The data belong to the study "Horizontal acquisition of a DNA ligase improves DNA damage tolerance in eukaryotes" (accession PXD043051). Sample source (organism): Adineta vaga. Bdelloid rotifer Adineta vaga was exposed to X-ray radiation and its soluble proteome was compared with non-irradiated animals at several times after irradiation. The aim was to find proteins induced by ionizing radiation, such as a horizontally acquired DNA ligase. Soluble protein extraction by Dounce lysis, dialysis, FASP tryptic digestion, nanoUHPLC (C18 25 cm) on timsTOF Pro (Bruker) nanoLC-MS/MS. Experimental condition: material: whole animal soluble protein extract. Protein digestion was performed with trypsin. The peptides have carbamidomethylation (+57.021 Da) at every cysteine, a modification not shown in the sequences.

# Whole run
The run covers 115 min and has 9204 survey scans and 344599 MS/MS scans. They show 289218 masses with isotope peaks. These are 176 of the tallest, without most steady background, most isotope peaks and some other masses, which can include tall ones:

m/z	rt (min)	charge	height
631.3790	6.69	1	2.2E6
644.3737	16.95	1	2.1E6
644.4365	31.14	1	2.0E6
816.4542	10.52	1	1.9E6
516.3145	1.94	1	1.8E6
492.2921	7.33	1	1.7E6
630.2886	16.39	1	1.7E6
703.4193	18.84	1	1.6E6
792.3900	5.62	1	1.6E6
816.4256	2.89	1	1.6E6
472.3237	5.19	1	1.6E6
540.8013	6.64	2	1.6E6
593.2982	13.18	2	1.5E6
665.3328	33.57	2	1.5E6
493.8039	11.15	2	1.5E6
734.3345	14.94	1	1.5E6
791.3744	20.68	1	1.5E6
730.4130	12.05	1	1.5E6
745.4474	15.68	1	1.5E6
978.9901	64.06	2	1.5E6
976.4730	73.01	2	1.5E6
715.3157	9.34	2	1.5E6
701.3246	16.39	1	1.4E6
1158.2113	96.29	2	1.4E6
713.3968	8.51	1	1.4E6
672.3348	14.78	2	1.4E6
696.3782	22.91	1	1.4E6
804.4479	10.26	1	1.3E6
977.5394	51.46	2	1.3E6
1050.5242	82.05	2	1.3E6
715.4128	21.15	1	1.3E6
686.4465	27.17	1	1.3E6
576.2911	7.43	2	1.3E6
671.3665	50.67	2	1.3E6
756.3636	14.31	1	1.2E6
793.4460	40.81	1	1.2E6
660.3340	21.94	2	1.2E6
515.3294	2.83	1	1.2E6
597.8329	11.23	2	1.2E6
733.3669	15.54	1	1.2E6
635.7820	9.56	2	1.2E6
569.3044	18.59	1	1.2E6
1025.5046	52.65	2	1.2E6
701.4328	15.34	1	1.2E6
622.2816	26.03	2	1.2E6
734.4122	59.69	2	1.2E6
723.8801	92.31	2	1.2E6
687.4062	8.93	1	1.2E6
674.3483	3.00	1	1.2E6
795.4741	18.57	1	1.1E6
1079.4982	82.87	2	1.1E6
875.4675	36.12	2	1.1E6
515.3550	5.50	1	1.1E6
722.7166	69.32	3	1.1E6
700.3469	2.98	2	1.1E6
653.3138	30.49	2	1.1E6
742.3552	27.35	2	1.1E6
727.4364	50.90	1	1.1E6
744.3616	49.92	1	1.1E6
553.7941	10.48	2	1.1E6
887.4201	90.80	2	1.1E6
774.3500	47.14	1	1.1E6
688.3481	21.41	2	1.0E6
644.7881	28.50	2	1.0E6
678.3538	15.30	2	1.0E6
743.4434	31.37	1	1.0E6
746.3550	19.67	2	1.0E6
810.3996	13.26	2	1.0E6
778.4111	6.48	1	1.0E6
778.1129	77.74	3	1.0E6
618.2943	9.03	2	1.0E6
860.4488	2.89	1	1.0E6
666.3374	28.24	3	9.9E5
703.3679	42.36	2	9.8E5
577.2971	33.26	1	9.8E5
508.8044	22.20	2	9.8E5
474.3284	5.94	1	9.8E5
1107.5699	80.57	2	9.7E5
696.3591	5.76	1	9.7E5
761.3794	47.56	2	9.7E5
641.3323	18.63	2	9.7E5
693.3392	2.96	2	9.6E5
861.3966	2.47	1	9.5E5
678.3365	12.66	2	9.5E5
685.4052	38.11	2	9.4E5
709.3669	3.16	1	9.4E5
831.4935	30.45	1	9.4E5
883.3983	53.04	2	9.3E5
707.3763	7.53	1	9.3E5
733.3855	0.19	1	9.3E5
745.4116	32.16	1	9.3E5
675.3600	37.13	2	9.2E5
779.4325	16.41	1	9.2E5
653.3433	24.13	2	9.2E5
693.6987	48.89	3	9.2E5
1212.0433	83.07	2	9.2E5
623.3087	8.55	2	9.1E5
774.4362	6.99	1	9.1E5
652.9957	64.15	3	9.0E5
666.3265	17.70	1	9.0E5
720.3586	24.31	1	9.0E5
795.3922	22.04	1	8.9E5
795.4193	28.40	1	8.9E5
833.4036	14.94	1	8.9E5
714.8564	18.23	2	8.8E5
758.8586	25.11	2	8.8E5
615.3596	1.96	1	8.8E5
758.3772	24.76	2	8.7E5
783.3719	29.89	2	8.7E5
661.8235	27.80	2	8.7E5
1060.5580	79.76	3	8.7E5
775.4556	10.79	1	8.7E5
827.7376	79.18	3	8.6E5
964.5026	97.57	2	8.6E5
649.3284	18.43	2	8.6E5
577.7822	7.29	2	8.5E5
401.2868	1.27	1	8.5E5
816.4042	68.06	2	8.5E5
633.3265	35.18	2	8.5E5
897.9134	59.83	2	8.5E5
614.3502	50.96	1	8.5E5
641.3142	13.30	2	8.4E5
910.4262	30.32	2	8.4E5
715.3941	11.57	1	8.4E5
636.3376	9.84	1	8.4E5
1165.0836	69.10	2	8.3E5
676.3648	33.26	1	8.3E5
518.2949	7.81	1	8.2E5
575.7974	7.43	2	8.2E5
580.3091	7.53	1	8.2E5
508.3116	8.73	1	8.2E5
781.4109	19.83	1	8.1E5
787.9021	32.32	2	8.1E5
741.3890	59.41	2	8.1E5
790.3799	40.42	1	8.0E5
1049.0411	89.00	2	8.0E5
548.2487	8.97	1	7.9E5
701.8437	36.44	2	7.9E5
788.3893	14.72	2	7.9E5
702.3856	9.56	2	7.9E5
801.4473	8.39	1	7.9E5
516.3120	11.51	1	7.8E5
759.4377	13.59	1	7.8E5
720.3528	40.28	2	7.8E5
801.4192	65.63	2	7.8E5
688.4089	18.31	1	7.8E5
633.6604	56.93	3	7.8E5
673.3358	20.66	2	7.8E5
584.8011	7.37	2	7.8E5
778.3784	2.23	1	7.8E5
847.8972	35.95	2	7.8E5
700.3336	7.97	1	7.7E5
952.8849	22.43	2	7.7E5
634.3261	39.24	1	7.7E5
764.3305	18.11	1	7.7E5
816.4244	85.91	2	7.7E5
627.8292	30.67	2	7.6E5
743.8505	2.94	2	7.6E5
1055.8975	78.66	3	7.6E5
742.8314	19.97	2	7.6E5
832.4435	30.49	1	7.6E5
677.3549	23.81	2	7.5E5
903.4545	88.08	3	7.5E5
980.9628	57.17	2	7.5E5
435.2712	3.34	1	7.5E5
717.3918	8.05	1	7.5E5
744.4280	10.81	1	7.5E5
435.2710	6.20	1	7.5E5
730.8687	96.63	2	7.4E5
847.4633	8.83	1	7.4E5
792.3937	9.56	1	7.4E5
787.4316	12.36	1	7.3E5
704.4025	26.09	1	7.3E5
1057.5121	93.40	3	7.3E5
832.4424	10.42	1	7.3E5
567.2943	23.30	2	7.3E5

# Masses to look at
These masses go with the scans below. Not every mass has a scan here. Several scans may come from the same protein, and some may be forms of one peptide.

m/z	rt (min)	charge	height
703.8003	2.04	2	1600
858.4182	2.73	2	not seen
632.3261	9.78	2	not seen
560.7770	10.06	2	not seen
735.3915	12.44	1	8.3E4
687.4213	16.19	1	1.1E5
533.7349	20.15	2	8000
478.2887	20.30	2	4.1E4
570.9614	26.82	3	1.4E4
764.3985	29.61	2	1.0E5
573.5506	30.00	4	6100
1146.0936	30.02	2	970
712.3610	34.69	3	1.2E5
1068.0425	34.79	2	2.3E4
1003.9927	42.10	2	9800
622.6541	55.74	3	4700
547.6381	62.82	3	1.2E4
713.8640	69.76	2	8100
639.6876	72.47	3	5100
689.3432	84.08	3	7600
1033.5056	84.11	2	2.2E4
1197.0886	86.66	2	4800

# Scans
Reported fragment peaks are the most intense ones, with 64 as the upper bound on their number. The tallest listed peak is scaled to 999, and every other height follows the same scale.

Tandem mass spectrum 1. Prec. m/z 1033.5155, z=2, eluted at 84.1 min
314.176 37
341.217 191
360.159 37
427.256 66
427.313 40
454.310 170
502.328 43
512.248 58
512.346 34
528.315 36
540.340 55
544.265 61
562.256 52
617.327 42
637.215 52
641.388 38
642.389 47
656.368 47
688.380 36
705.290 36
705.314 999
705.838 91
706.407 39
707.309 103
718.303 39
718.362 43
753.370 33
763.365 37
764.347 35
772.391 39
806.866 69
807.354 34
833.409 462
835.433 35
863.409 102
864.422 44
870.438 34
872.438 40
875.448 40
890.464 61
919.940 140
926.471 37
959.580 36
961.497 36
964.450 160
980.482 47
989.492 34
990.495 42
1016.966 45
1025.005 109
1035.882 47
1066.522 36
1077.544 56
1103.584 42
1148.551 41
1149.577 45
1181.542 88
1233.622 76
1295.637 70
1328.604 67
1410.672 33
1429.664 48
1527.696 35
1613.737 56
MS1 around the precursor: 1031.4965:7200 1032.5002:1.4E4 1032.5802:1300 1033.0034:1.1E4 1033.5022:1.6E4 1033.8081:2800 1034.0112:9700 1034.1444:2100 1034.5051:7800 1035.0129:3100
Peak annotations: 341.217 b3; 454.310 b4; 656.368 b6; 705.314 y5; 705.838 y11^2+; 753.370 b7-18; 806.866 y13^2+; 833.409 y6; 863.409 y14^2+; 919.940 y15^2+; 961.497 a9; 964.450 y7; 989.492 b9; 990.495 b9 M+1; 1025.005 p-17^2+; 1077.544 y8; 1148.551 y9; 1233.622 b11; 1295.637 y10; 1410.672 y11
Peptide call: NLLLSDDFALMKPWCSR
Posterior probability: 99%

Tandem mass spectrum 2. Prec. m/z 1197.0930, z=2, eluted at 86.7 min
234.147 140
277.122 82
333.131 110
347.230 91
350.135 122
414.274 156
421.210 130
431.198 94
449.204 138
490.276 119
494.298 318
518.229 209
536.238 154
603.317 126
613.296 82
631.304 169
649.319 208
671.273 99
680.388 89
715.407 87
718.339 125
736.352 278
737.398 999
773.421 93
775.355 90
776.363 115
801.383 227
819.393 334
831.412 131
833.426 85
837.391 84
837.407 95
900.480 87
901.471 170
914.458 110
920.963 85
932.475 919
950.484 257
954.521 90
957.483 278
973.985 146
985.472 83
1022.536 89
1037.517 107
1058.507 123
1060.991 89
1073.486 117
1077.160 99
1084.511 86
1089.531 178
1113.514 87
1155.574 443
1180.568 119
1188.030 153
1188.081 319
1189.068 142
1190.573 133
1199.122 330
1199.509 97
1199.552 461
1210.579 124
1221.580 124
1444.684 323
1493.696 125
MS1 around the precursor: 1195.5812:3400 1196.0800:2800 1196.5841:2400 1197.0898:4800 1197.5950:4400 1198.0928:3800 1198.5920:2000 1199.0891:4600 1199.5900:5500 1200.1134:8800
Peak annotations: 234.147 y2; 347.230 y3; 350.135 b3; 421.210 a4; 431.198 b4-18; 449.204 b4; 494.298 y4; 518.229 b5-18; 536.238 b5; 631.304 b6-18; 649.319 b6; 718.339 b7-18; 736.352 b7; 737.398 y6; 819.393 b8-18; 920.963 y17-17^2+; 932.475 b9-18; 950.484 b9; 957.483 y8; 1037.517 b10; 1155.574 y10; 1188.081 p-18^2+
Peptide call: EGYVSLSTLSSNPTGYGWFISK
Posterior probability: 99%

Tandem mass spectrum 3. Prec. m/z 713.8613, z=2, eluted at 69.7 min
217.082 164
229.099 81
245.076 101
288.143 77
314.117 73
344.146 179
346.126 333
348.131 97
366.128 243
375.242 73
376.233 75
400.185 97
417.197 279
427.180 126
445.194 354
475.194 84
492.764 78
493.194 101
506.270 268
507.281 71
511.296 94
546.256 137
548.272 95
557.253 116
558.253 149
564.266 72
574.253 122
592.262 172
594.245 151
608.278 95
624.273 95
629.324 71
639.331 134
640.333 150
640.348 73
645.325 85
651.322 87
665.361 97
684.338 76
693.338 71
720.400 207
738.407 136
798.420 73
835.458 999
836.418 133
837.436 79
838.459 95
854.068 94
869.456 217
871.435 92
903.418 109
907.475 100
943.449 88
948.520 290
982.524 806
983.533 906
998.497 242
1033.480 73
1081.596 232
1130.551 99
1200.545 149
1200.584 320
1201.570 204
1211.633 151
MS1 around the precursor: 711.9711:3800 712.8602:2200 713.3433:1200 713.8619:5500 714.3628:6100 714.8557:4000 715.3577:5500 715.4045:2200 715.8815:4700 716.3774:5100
Peak annotations: 217.082 b2; 344.146 int(DEV); 346.126 b3; 417.197 a4; 427.180 b4-18; 445.194 b4; 564.266 a5; 574.253 b5-18; 592.262 b5; 639.331 y5; 720.400 y6-18; 738.407 y6; 835.458 y7; 982.524 y8; 983.533 y8 M+1; 1081.596 y9
Peptide call: TDEVFPVE(+14.02)SYVK
Posterior probability: 80%

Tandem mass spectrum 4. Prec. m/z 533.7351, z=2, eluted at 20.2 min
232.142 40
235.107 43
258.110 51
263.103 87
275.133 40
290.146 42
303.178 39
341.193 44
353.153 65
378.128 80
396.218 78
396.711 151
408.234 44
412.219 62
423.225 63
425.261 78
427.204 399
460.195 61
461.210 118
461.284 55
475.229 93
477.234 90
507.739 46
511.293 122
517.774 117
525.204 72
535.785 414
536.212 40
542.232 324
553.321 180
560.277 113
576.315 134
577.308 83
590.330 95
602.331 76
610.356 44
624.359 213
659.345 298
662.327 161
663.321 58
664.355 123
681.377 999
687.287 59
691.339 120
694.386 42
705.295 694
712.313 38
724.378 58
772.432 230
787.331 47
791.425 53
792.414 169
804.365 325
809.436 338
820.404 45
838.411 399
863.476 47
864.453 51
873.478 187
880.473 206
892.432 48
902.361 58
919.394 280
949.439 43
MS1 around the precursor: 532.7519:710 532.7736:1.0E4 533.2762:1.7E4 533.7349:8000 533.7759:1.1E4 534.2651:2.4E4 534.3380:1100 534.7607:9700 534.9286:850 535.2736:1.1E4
Peak annotations: 235.107 a2; 263.103 b2; 290.146 y2; 353.153 y5^2+; 427.204 y3; 460.195 y7^2+; 525.204 y4-17; 542.232 y4; 687.287 y5-18; 705.295 y5; 787.331 y6-17; 804.365 y6; 902.361 y7-17; 919.394 y7
Peptide call: FDVYDHDR
Posterior probability: 98%

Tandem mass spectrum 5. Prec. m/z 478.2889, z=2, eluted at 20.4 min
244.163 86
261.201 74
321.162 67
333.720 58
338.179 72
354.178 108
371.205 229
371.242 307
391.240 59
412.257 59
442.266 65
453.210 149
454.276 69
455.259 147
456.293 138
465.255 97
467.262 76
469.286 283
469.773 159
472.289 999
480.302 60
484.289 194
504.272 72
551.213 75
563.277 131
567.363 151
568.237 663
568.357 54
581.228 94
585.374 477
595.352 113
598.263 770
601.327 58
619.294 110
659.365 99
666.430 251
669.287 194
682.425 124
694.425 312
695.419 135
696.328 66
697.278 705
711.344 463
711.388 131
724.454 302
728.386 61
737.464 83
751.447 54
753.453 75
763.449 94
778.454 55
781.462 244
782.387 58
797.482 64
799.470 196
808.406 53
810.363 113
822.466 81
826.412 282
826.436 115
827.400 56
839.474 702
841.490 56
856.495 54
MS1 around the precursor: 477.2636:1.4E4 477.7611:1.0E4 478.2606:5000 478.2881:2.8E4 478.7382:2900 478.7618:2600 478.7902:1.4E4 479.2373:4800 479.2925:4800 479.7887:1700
Peak annotations: 354.178 b3-17; 371.205 b3; 371.242 y6^2+; 454.276 y4-18; 455.259 y4-17; 456.293 a4; 467.262 b4-17; 469.286 p-18^2+; 469.773 p-17^2+; 472.289 y4; 484.289 b4; 567.363 y5-18; 585.374 y5; 666.430 a6; 694.425 b6; 724.454 y6-17; 763.449 b7-18; 781.462 b7; 839.474 y7-17; 856.495 y7
Peptide call: VDRLPLSR
Posterior probability: 99%

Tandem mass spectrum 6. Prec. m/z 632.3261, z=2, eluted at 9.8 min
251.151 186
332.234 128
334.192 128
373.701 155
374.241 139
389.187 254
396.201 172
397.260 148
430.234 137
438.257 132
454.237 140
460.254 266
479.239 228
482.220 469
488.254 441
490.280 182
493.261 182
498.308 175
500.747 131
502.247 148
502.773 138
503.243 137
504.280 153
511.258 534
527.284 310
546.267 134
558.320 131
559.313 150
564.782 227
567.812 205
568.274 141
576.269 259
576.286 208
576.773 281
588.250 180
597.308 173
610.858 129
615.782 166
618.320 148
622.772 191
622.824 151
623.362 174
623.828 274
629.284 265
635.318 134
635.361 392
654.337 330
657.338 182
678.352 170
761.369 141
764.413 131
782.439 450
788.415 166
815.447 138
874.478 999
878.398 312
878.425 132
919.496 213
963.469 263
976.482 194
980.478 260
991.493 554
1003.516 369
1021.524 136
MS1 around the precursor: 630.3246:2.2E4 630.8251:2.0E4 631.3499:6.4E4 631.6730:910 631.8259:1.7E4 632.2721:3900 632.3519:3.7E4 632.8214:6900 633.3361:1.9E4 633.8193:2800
Peak annotations: 397.260 y3; 460.254 y7^2+; 482.220 b4; 498.308 y4; 629.284 b5; 635.361 y5; 764.413 y6-18; 782.439 y6; 919.496 y7; 980.478 b8
Peptide call: ACIHFHTLHK
Posterior probability: 85%

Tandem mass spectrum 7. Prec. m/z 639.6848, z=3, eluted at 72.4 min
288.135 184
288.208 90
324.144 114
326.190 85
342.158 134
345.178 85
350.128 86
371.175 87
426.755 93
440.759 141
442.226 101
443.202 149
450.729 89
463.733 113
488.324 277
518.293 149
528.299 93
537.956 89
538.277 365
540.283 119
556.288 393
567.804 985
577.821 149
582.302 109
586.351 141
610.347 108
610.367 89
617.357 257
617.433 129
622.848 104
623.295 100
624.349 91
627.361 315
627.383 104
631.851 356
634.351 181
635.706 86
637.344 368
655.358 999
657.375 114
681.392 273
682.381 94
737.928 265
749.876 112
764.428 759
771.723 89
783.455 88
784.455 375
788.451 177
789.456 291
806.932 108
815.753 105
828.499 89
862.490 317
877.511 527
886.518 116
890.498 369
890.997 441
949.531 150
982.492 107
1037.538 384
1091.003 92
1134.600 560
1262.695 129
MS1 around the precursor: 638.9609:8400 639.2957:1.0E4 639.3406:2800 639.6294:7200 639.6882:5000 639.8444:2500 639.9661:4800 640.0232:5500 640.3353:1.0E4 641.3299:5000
Peak annotations: 288.208 y2; 324.144 b3-18; 342.158 b3; 371.175 int(PCL); 440.759 b8^2+; 443.202 b4; 488.324 y4; 538.277 b5-18; 556.288 b5; 567.804 y9^2+; 617.357 y5; 622.848 y10-18^2+; 627.361 a6; 631.851 y10^2+; 637.344 b6-18; 655.358 b6; 681.392 y11^2+; 737.928 y12^2+; 749.876 b13-18^2+; 764.428 y6; 783.455 b7; 788.451 y13^2+; 862.490 b8-18; 877.511 y7; 890.498 y15^2+; 890.997 y15^2+ M+1; 1037.538 y8; 1134.600 y9; 1262.695 y10
Peptide call: HGFTLVKPCLFESIIR
Posterior probability: 99%

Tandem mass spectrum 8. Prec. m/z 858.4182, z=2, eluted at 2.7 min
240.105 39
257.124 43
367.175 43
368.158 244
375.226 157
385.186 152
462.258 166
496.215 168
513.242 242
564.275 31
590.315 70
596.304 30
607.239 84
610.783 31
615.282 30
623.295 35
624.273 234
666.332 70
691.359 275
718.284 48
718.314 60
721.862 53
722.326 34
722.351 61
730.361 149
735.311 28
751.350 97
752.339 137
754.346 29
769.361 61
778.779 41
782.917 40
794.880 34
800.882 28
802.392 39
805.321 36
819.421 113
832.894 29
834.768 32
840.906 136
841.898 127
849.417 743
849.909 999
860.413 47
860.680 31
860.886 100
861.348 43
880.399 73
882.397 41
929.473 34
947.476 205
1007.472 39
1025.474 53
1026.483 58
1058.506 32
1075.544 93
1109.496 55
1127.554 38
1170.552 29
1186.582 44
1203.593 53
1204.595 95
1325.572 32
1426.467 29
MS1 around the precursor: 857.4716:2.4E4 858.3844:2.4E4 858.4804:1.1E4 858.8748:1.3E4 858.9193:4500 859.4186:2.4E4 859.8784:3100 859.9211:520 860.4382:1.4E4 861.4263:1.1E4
Peak annotations: nothing assigned
Peptide call: no confident match

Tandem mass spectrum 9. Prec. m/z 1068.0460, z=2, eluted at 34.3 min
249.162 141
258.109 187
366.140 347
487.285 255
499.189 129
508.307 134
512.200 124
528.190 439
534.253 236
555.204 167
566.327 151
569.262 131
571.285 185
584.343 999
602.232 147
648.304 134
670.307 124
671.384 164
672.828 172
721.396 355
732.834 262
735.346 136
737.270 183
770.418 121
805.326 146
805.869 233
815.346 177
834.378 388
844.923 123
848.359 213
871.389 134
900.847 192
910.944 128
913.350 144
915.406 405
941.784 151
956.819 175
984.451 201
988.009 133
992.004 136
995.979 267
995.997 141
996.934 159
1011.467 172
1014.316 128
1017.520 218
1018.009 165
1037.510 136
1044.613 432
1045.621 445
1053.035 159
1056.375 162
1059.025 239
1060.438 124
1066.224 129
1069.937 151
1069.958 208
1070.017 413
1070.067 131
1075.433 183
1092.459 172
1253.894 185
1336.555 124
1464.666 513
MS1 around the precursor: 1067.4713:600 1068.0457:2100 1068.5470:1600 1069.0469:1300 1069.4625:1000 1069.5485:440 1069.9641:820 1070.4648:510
Peak annotations: 249.162 a2; 487.285 y4; 534.253 b4; 566.327 y5-18; 584.343 y5; 648.304 b5; 721.396 y6; 1044.613 y9; 1045.621 y9 M+1; 1059.025 p-18^2+
Peptide call: YIQENEQADPLIHPPDKK
Posterior probability: 90%

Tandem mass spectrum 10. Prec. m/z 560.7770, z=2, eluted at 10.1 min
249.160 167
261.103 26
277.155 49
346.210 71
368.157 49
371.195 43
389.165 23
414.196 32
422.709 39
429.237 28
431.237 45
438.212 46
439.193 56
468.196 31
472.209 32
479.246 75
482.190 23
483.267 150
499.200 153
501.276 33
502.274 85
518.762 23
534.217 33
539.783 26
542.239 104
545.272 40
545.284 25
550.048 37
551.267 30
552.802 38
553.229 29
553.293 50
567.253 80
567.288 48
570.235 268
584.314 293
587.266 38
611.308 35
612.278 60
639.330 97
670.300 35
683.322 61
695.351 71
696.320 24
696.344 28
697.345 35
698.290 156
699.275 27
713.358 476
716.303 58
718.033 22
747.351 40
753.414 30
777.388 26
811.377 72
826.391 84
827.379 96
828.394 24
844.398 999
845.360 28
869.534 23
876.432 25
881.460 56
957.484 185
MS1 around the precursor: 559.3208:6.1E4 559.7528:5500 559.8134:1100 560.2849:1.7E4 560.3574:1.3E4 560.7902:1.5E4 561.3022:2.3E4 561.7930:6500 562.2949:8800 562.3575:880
Peak annotations: 249.160 a2; 277.155 b2; 346.210 y3; 368.157 int(ETH); 414.196 y7-17^2+; 422.709 y7^2+; 438.212 int(THAQ); 439.193 int(ETHA); 479.246 y8^2+; 483.267 y4; 499.200 int(METH); 567.288 y5-17; 584.314 y5; 695.351 y6-18; 713.358 y6; 826.391 y7-18; 827.379 y7-17; 844.398 y7; 957.484 y8
Peptide call: YLMETHAQK
Posterior probability: 99%

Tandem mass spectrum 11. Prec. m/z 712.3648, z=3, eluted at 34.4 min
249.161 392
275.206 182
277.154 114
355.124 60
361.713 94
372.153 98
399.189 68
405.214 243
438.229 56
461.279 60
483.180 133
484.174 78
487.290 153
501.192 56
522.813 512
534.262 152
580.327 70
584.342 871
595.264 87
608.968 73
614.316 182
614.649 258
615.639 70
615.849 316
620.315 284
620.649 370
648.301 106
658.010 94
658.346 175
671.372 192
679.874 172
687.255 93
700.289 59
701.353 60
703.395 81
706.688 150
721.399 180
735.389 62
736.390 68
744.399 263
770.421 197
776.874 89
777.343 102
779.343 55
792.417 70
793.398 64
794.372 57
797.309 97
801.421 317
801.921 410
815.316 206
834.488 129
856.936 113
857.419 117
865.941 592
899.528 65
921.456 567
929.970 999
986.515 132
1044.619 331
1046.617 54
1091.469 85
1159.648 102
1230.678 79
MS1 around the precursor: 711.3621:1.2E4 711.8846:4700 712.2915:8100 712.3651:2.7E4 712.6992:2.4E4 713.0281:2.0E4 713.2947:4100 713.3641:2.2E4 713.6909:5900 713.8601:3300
The same neutral mass as scan 9, in a different charge state and at about the same time. Recurring here: that scan's b4, b5, y4, y5, y6 and y9.
Peak annotations: 249.161 a2; 275.206 y2; 277.154 b2; 372.153 int(QEN); 405.214 b3; 487.290 y4; 501.192 int(QENE); 522.813 y9^2+; 534.262 b4; 580.327 y10^2+; 584.342 y5; 615.849 y11^2+; 620.315 y16^3+; 620.649 y16^3+ M+1; 648.301 b5; 658.010 y17^3+; 658.346 y17^3+ M+1; 671.372 y12-17^2+; 679.874 y12^2+; 703.395 y6-18; 706.688 p-17^3+; 721.399 y6; 735.389 y13-18^2+; 744.399 y13^2+; 777.343 b6; 792.417 y14-18^2+; 801.421 y14^2+; 801.921 y14^2+ M+1; 834.488 y7; 856.936 y15-18^2+; 857.419 y15-17^2+; 865.941 y15^2+; 921.456 y16-17^2+; 929.970 y16^2+; 986.515 y17^2+; 1044.619 y9; 1091.469 b9; 1159.648 y10; 1230.678 y11
Peptide call: YIQENEQADPLIHPPDKK
Posterior probability: 99%

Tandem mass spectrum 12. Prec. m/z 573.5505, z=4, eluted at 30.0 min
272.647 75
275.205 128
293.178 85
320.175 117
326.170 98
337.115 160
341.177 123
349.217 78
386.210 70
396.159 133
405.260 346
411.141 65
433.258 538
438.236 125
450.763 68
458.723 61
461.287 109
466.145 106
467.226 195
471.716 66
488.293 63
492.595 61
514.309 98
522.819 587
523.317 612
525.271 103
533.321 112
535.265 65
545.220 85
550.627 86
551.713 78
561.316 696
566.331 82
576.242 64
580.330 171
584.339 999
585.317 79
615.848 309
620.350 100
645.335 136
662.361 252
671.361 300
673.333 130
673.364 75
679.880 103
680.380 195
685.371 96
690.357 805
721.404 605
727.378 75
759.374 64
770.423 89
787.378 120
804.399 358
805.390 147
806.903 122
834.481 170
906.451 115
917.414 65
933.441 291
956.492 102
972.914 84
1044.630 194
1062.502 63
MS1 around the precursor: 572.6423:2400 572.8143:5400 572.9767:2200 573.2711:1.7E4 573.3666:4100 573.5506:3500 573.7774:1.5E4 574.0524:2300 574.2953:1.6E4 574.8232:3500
Compared with scan 9, this peptide measures about 156.10 Da heavier. Recurring here: that scan's y5, y6 and y9. Shifted by that mass: that scan's b4 to 690.357 (b5 here), b5 to 804.399 (b6 here).
Peak annotations: 272.647 b4-17^2+; 275.205 y2; 320.175 b2; 326.170 int(DPL); 405.260 a3; 433.258 b3; 438.236 int(PPDK); 461.287 int(PLIH); 467.226 b7^2+; 514.309 y9-17^2+; 522.819 y9^2+; 523.317 y9^2+ M+1; 533.321 a4; 561.316 b4; 566.331 y5-18; 580.330 y10^2+; 584.339 y5; 615.848 y11^2+; 662.361 a5; 671.361 y12-17^2+; 673.333 b5-17; 679.880 y12^2+; 690.357 b5; 721.404 y6; 787.378 b6-17; 804.399 b6; 834.481 y7; 933.441 b7; 1044.630 y9
Peptide call: RYIQENEQADPLIHPPDKK
Posterior probability: 99%

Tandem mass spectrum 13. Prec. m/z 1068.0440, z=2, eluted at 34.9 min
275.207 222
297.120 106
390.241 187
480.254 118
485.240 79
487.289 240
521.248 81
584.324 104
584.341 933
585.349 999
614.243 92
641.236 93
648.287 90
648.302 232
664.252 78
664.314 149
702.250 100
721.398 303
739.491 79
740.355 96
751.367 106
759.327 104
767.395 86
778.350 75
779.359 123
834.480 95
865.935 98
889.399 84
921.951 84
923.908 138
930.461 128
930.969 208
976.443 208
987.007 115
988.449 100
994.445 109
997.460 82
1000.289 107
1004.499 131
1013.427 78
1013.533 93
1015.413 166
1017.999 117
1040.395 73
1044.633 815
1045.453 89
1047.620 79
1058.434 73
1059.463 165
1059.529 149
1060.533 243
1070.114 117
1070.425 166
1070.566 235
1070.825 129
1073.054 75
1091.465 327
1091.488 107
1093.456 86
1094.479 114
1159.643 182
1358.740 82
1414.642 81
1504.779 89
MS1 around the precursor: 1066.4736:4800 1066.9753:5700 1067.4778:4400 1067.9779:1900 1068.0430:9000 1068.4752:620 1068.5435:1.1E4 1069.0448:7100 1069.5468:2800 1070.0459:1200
The same neutral mass as scan 11, at another charge and at about the same time. Shared peaks include that scan's y2, y4, y5, y6, y7, y9, y10 and y15^2+.
Peak annotations: 275.207 y2; 390.241 y3; 487.289 y4; 584.341 y5; 648.302 b5; 721.398 y6; 759.327 b6-18; 834.480 y7; 865.935 y15^2+; 921.951 b16-18^2+; 976.443 b8; 1044.633 y9; 1059.529 p-17^2+; 1091.465 b9; 1159.643 y10; 1358.740 y12
Peptide call: YIQENEQADPLIHPPDKK
Posterior probability: 99%

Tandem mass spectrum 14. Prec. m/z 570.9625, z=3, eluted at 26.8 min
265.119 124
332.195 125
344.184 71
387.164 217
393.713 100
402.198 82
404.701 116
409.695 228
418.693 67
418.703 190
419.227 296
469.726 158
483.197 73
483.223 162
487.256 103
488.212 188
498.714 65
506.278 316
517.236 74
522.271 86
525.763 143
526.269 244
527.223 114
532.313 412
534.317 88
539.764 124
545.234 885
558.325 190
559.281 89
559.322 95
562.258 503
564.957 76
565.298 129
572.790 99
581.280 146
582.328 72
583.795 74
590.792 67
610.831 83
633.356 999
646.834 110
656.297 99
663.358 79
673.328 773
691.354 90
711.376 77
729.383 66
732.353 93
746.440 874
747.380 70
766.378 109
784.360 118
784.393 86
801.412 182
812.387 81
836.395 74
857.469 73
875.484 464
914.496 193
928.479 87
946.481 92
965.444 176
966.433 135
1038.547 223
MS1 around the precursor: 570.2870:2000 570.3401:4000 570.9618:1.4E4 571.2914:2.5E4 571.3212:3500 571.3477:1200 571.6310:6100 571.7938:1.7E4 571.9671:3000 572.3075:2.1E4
Peak annotations: nothing assigned
Peptide call: unidentified

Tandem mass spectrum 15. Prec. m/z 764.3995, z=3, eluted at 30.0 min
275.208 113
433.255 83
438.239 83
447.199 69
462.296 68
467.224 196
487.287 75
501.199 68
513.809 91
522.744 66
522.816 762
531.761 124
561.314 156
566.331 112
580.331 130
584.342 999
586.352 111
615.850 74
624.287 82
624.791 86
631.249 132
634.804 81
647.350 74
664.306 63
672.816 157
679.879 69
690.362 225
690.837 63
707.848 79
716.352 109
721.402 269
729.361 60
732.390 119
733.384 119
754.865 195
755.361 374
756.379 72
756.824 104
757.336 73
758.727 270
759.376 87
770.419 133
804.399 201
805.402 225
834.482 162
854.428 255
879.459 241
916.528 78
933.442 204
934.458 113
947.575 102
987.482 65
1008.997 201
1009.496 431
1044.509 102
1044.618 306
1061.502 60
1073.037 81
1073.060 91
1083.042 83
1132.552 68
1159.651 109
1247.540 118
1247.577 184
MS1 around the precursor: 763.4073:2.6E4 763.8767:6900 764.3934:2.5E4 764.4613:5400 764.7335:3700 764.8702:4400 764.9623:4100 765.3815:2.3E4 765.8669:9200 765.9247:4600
Same neutral mass as scan 12, in a different charge state and at about the same time. Recurring here: scan 12's y5, y6, y7, y9, y9^2+, y10^2+, y11^2+ and y12^2+.
Peak annotations: 275.208 y2; 433.255 b3; 438.239 int(PPDK); 447.199 int(HPPD); 467.224 b7^2+; 487.287 y4; 501.199 int(QENE); 513.809 y9-18^2+; 522.744 b8-17^2+; 522.816 y9^2+; 561.314 b4; 566.331 y5-18; 580.331 y10^2+; 584.342 y5; 615.850 y11^2+; 624.287 b10^2+; 624.791 b10^2+ M+1; 664.306 b11-17^2+; 672.816 b11^2+; 679.879 y12^2+; 690.362 b5; 721.402 y6; 729.361 b12^2+; 758.727 p-17^3+; 804.399 b6; 834.482 y7; 854.428 b14^2+; 933.442 b7; 947.575 y8; 1008.997 b17^2+; 1009.496 b17^2+ M+1; 1044.618 y9; 1061.502 b8; 1073.037 b18^2+; 1132.552 b9; 1159.651 y10; 1247.577 b10
Peptide call: RYIQENEQADPLIHPPDKK
Posterior probability: 99%

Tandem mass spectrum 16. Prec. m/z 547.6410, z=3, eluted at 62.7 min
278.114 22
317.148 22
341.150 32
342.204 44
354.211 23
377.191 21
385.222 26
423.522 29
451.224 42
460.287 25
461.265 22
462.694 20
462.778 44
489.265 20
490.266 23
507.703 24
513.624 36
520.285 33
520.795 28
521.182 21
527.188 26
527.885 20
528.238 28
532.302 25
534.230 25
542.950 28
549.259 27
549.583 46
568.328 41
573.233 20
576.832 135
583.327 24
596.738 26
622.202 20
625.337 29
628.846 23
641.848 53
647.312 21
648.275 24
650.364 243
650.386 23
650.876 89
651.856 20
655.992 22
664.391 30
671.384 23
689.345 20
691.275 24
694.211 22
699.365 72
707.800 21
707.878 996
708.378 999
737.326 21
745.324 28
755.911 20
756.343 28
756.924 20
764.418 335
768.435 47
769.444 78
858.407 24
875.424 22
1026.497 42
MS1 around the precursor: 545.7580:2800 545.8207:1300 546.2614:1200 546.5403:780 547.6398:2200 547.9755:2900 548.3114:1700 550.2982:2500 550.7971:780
Peak annotations: 342.204 b3; 385.222 int(IDR); 460.287 y4; 462.778 y8^2+; 489.265 b4; 520.285 y9^2+; 576.832 y10^2+; 641.848 y11-17^2+; 650.364 y11^2+; 671.384 y6; 699.365 b6-18; 707.878 y12^2+; 708.378 y12^2+ M+1; 755.911 y13-17^2+; 764.418 y13^2+; 768.435 y7
Peptide call: LLDFIDRPNPALTR
Posterior probability: 99%

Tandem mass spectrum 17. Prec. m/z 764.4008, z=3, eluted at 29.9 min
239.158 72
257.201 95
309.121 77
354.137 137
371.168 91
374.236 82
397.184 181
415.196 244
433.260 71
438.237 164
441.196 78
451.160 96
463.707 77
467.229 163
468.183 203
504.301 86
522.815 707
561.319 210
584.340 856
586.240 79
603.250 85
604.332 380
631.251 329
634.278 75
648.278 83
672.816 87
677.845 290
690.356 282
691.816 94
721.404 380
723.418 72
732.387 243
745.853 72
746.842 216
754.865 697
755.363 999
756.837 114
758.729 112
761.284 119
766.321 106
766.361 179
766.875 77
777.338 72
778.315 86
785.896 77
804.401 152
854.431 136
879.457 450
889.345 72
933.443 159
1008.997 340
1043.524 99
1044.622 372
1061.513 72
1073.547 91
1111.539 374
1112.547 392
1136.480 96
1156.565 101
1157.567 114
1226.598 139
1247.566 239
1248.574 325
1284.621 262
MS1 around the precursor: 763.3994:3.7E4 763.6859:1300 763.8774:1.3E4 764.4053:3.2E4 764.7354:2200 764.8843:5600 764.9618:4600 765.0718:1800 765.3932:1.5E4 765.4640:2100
The same precursor as scan 15 and at about the same time. Shared peaks include scan 15's b10, b11^2+, b14^2+, b17^2+, y5, y6, y9 and y9^2+.
Peak annotations: 433.260 b3; 438.237 int(PPDK); 467.229 b7^2+; 522.815 y9^2+; 561.319 b4; 584.340 y5; 672.816 b11^2+; 690.356 b5; 721.404 y6; 758.729 p-17^3+; 785.896 b13^2+; 804.401 b6; 854.431 b14^2+; 933.443 b7; 1008.997 b17^2+; 1044.622 y9; 1061.513 b8; 1247.566 b10; 1248.574 b10 M+1
Peptide call: RYIQENEQADPLIHPPDKK
Posterior probability: 99%
Probably co-isolated: QNQNYFQTEVQK/2 at m/z 763.87, with 371.168 b3; 604.332 y5; 648.278 b5; 732.387 y6; 879.457 y7; 1156.565 y9; 1284.621 y10

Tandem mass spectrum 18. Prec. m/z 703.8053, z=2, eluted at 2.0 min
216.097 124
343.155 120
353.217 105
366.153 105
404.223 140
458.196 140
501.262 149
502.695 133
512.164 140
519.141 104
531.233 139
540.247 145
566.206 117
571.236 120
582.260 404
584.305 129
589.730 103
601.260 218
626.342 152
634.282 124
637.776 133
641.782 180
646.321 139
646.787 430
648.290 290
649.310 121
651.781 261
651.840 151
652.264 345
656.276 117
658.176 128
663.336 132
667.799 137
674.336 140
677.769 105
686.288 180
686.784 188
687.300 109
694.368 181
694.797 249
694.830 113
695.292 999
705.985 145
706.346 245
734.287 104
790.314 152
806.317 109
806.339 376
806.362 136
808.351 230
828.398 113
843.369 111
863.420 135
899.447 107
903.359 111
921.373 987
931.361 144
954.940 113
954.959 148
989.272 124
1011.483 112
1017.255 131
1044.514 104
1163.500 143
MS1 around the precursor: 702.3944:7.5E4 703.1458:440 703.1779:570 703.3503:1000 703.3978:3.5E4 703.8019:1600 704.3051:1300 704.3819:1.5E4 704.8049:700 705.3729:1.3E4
Peak annotations: 216.097 a2; 502.695 b8^2+; 582.260 y9^2+; 601.260 b5; 637.776 y10-18^2+; 646.321 y5; 646.787 y10^2+; 694.797 p-18^2+; 695.292 p-17^2+; 806.339 y6; 903.359 y7-18; 921.373 y7; 1163.500 y9
Peptide call: NENKDCQDVER
Posterior probability: 80%

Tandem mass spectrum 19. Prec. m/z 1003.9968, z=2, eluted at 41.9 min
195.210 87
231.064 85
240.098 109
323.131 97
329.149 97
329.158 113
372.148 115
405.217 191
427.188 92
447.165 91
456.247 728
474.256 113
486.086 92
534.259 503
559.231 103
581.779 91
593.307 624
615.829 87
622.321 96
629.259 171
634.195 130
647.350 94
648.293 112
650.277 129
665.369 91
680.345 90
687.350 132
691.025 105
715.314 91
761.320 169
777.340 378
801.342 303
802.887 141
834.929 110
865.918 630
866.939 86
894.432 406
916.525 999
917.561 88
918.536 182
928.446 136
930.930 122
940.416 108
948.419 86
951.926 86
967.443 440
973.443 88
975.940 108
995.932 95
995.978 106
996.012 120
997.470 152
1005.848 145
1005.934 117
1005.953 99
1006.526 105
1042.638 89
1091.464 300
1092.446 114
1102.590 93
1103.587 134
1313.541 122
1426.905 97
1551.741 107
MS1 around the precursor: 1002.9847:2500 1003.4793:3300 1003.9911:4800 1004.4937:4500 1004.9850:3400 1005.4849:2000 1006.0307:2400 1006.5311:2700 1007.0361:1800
Against scan 11, the neutral mass is about 128.09 Da lighter. Recurring here: scan 11's b3, b4, b5, b6 and b9. Moved by the same mass, divided by the ion's charge: scan 11's y5 to 456.247 (y4 here), y6 to 593.307 (y5 here), y9 to 916.525 (y8 here), y11 to 1102.590 (y10 here), y12^2+ to 615.829 (y11^2+ here).
Peak annotations: 405.217 b3; 456.247 y4; 534.259 b4; 593.307 y5; 615.829 y11^2+; 648.293 b5; 680.345 y12^2+; 777.340 b6; 865.918 y15^2+; 916.525 y8; 930.930 b16^2+; 1091.464 b9; 1102.590 y10; 1551.741 b13
Peptide call: YIQENEQADPLIHPPDK
Posterior probability: 99%

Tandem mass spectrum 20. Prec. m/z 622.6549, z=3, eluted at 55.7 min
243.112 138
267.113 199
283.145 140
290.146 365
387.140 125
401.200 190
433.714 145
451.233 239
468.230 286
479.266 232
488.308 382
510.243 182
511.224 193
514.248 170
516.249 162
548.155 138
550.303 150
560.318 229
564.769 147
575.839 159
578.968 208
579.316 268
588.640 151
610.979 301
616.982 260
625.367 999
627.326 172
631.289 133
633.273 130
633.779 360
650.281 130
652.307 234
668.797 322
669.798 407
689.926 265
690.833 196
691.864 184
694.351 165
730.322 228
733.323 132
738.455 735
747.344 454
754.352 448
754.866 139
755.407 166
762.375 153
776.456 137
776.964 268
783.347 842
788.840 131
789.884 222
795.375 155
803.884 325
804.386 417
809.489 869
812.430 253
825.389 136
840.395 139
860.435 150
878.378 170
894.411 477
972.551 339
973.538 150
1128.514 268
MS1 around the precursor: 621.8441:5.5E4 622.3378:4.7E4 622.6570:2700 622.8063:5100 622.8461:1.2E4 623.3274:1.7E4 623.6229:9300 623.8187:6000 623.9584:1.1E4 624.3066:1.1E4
Peak annotations: nothing assigned
Peptide call: no confident match

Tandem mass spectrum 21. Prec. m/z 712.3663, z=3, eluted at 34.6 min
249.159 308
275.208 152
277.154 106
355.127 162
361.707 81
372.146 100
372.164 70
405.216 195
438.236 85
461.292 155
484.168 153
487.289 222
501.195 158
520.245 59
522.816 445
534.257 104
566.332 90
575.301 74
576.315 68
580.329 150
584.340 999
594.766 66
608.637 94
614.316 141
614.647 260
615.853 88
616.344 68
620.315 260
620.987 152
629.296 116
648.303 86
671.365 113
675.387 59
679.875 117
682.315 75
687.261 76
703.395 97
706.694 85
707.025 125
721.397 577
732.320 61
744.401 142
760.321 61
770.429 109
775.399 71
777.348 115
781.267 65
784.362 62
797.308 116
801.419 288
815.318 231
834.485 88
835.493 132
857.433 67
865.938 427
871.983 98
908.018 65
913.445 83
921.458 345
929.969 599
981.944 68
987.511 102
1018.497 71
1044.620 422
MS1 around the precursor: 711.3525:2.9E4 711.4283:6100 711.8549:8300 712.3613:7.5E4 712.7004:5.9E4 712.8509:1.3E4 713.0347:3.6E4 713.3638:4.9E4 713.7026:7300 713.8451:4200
Same neutral mass as scan 9, at another charge and at about the same time. Shared peaks include scan 9's b4, b5, y4, y5, y6 and y9.
Peak annotations: 249.159 a2; 275.208 y2; 277.154 b2; 405.216 b3; 438.236 int(PPDK); 461.292 int(PLIH); 487.289 y4; 501.195 int(QENE); 522.816 y9^2+; 534.257 b4; 566.332 y5-18; 580.329 y10^2+; 584.340 y5; 615.853 y11^2+; 620.315 y16^3+; 648.303 b5; 671.365 y12-17^2+; 679.875 y12^2+; 703.395 y6-18; 706.694 p-17^3+; 707.025 p-17^3+ M+1; 721.397 y6; 744.401 y13^2+; 760.321 b6-17; 777.348 b6; 801.419 y14^2+; 834.485 y7; 857.433 y15-17^2+; 865.938 y15^2+; 921.458 y16-17^2+; 929.969 y16^2+; 1044.620 y9
Peptide call: YIQENEQADPLIHPPDKK
Posterior probability: 99%

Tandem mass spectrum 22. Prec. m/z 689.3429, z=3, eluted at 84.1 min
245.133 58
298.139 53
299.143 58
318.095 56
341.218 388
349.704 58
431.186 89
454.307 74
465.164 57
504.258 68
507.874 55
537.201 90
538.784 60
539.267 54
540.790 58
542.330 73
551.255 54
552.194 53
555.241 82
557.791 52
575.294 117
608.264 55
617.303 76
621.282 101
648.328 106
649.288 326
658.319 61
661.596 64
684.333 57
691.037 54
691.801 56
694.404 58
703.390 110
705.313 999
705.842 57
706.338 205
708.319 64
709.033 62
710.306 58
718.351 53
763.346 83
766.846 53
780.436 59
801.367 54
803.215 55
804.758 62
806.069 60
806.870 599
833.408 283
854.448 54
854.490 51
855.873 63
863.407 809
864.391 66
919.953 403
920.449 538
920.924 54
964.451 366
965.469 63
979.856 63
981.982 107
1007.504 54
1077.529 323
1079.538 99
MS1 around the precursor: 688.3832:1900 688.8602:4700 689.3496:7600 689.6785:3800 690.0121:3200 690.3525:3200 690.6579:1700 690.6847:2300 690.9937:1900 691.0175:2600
The same neutral mass as scan 1, in a different charge state and at about the same time. Recurring here: that scan's y5, y6, y7, y8, y11^2+, y13^2+, y14^2+ and y15^2+.
Peak annotations: 245.133 int(LM); 318.095 int(SDD); 341.218 b3; 454.307 b4; 465.164 int(SDDF); 539.267 y8^2+; 608.264 y4; 648.328 y10^2+; 705.313 y5; 705.842 y11^2+; 763.346 y12^2+; 806.870 y13^2+; 833.408 y6; 863.407 y14^2+; 919.953 y15^2+; 920.449 y15^2+ M+1; 964.451 y7; 1077.529 y8
Peptide call: NLLLSDDFALMKPWCSR
Posterior probability: 99%

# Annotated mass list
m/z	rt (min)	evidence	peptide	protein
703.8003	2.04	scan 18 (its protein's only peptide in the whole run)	NENKDCQDVER (uncertain)	BTB domain-containing protein (A0A814GPZ4), if the peptide is right (rests on one peptide)
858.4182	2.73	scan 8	no label	-
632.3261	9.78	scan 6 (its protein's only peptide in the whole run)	ACIHFHTLHK	ZZ-type domain-containing protein (A0A814A6X8) (rests on one peptide)
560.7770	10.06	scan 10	YLMETHAQK	Phosphoinositide phospholipase C (A0A815NKD3)
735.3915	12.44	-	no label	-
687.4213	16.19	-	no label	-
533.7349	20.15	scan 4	FDVYDHDR	Phosphoinositide phospholipase C (A0A815NKD3)
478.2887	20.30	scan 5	VDRLPLSR	Guanine nucleotide-binding protein subunit gamma (A0A813WVK3)
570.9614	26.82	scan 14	no label	-
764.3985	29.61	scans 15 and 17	RYIQENEQADPLIHPPDKK	Guanine nucleotide-binding protein subunit gamma (A0A813WVK3)
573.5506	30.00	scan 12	RYIQENEQADPLIHPPDKK	Guanine nucleotide-binding protein subunit gamma (A0A813WVK3)
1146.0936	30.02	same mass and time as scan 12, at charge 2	RYIQENEQADPLIHPPDKK	Guanine nucleotide-binding protein subunit gamma (A0A813WVK3)
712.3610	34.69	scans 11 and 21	YIQENEQADPLIHPPDKK	Guanine nucleotide-binding protein subunit gamma (A0A813WVK3)
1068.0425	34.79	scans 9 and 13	YIQENEQADPLIHPPDKK	Guanine nucleotide-binding protein subunit gamma (A0A813WVK3)
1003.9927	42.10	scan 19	YIQENEQADPLIHPPDK	Guanine nucleotide-binding protein subunit gamma (A0A813WVK3)
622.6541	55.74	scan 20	no label	-
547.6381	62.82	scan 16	LLDFIDRPNPALTR	Uncharacterized protein (A0A813SNF2)
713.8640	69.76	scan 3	TDEVFPVE(+14.02)SYVK (uncertain)	Uncharacterized protein (A0A813SNF2), if the peptide is right
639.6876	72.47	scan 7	HGFTLVKPCLFESIIR	Phosphoinositide phospholipase C (A0A815NKD3)
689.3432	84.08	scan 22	NLLLSDDFALMKPWCSR	Phosphoinositide phospholipase C (A0A815NKD3)
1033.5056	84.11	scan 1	NLLLSDDFALMKPWCSR	Phosphoinositide phospholipase C (A0A815NKD3)
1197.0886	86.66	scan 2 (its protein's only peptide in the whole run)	EGYVSLSTLSSNPTGYGWFISK	Uncharacterized protein (A0A815KR78) (rests on one peptide)

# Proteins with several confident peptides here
- Scans 1, 4, 7, 10 and 22: 4 peptides of Phosphoinositide phospholipase C (EDS130_LOCUS38736, A0A815NKD3, Adineta ricciae). These scans cover residues 125-133, 302-318, 382-397 and 700-707 of its 773 residues.
- Scans 5, 9, 11, 12, 13, 15, 17, 19 and 21: 4 peptides of Guanine nucleotide-binding protein subunit gamma (EDS130_LOCUS7953, A0A813WVK3, Adineta ricciae). These scans cover residues 26-33 and 40-58 of its 71 residues.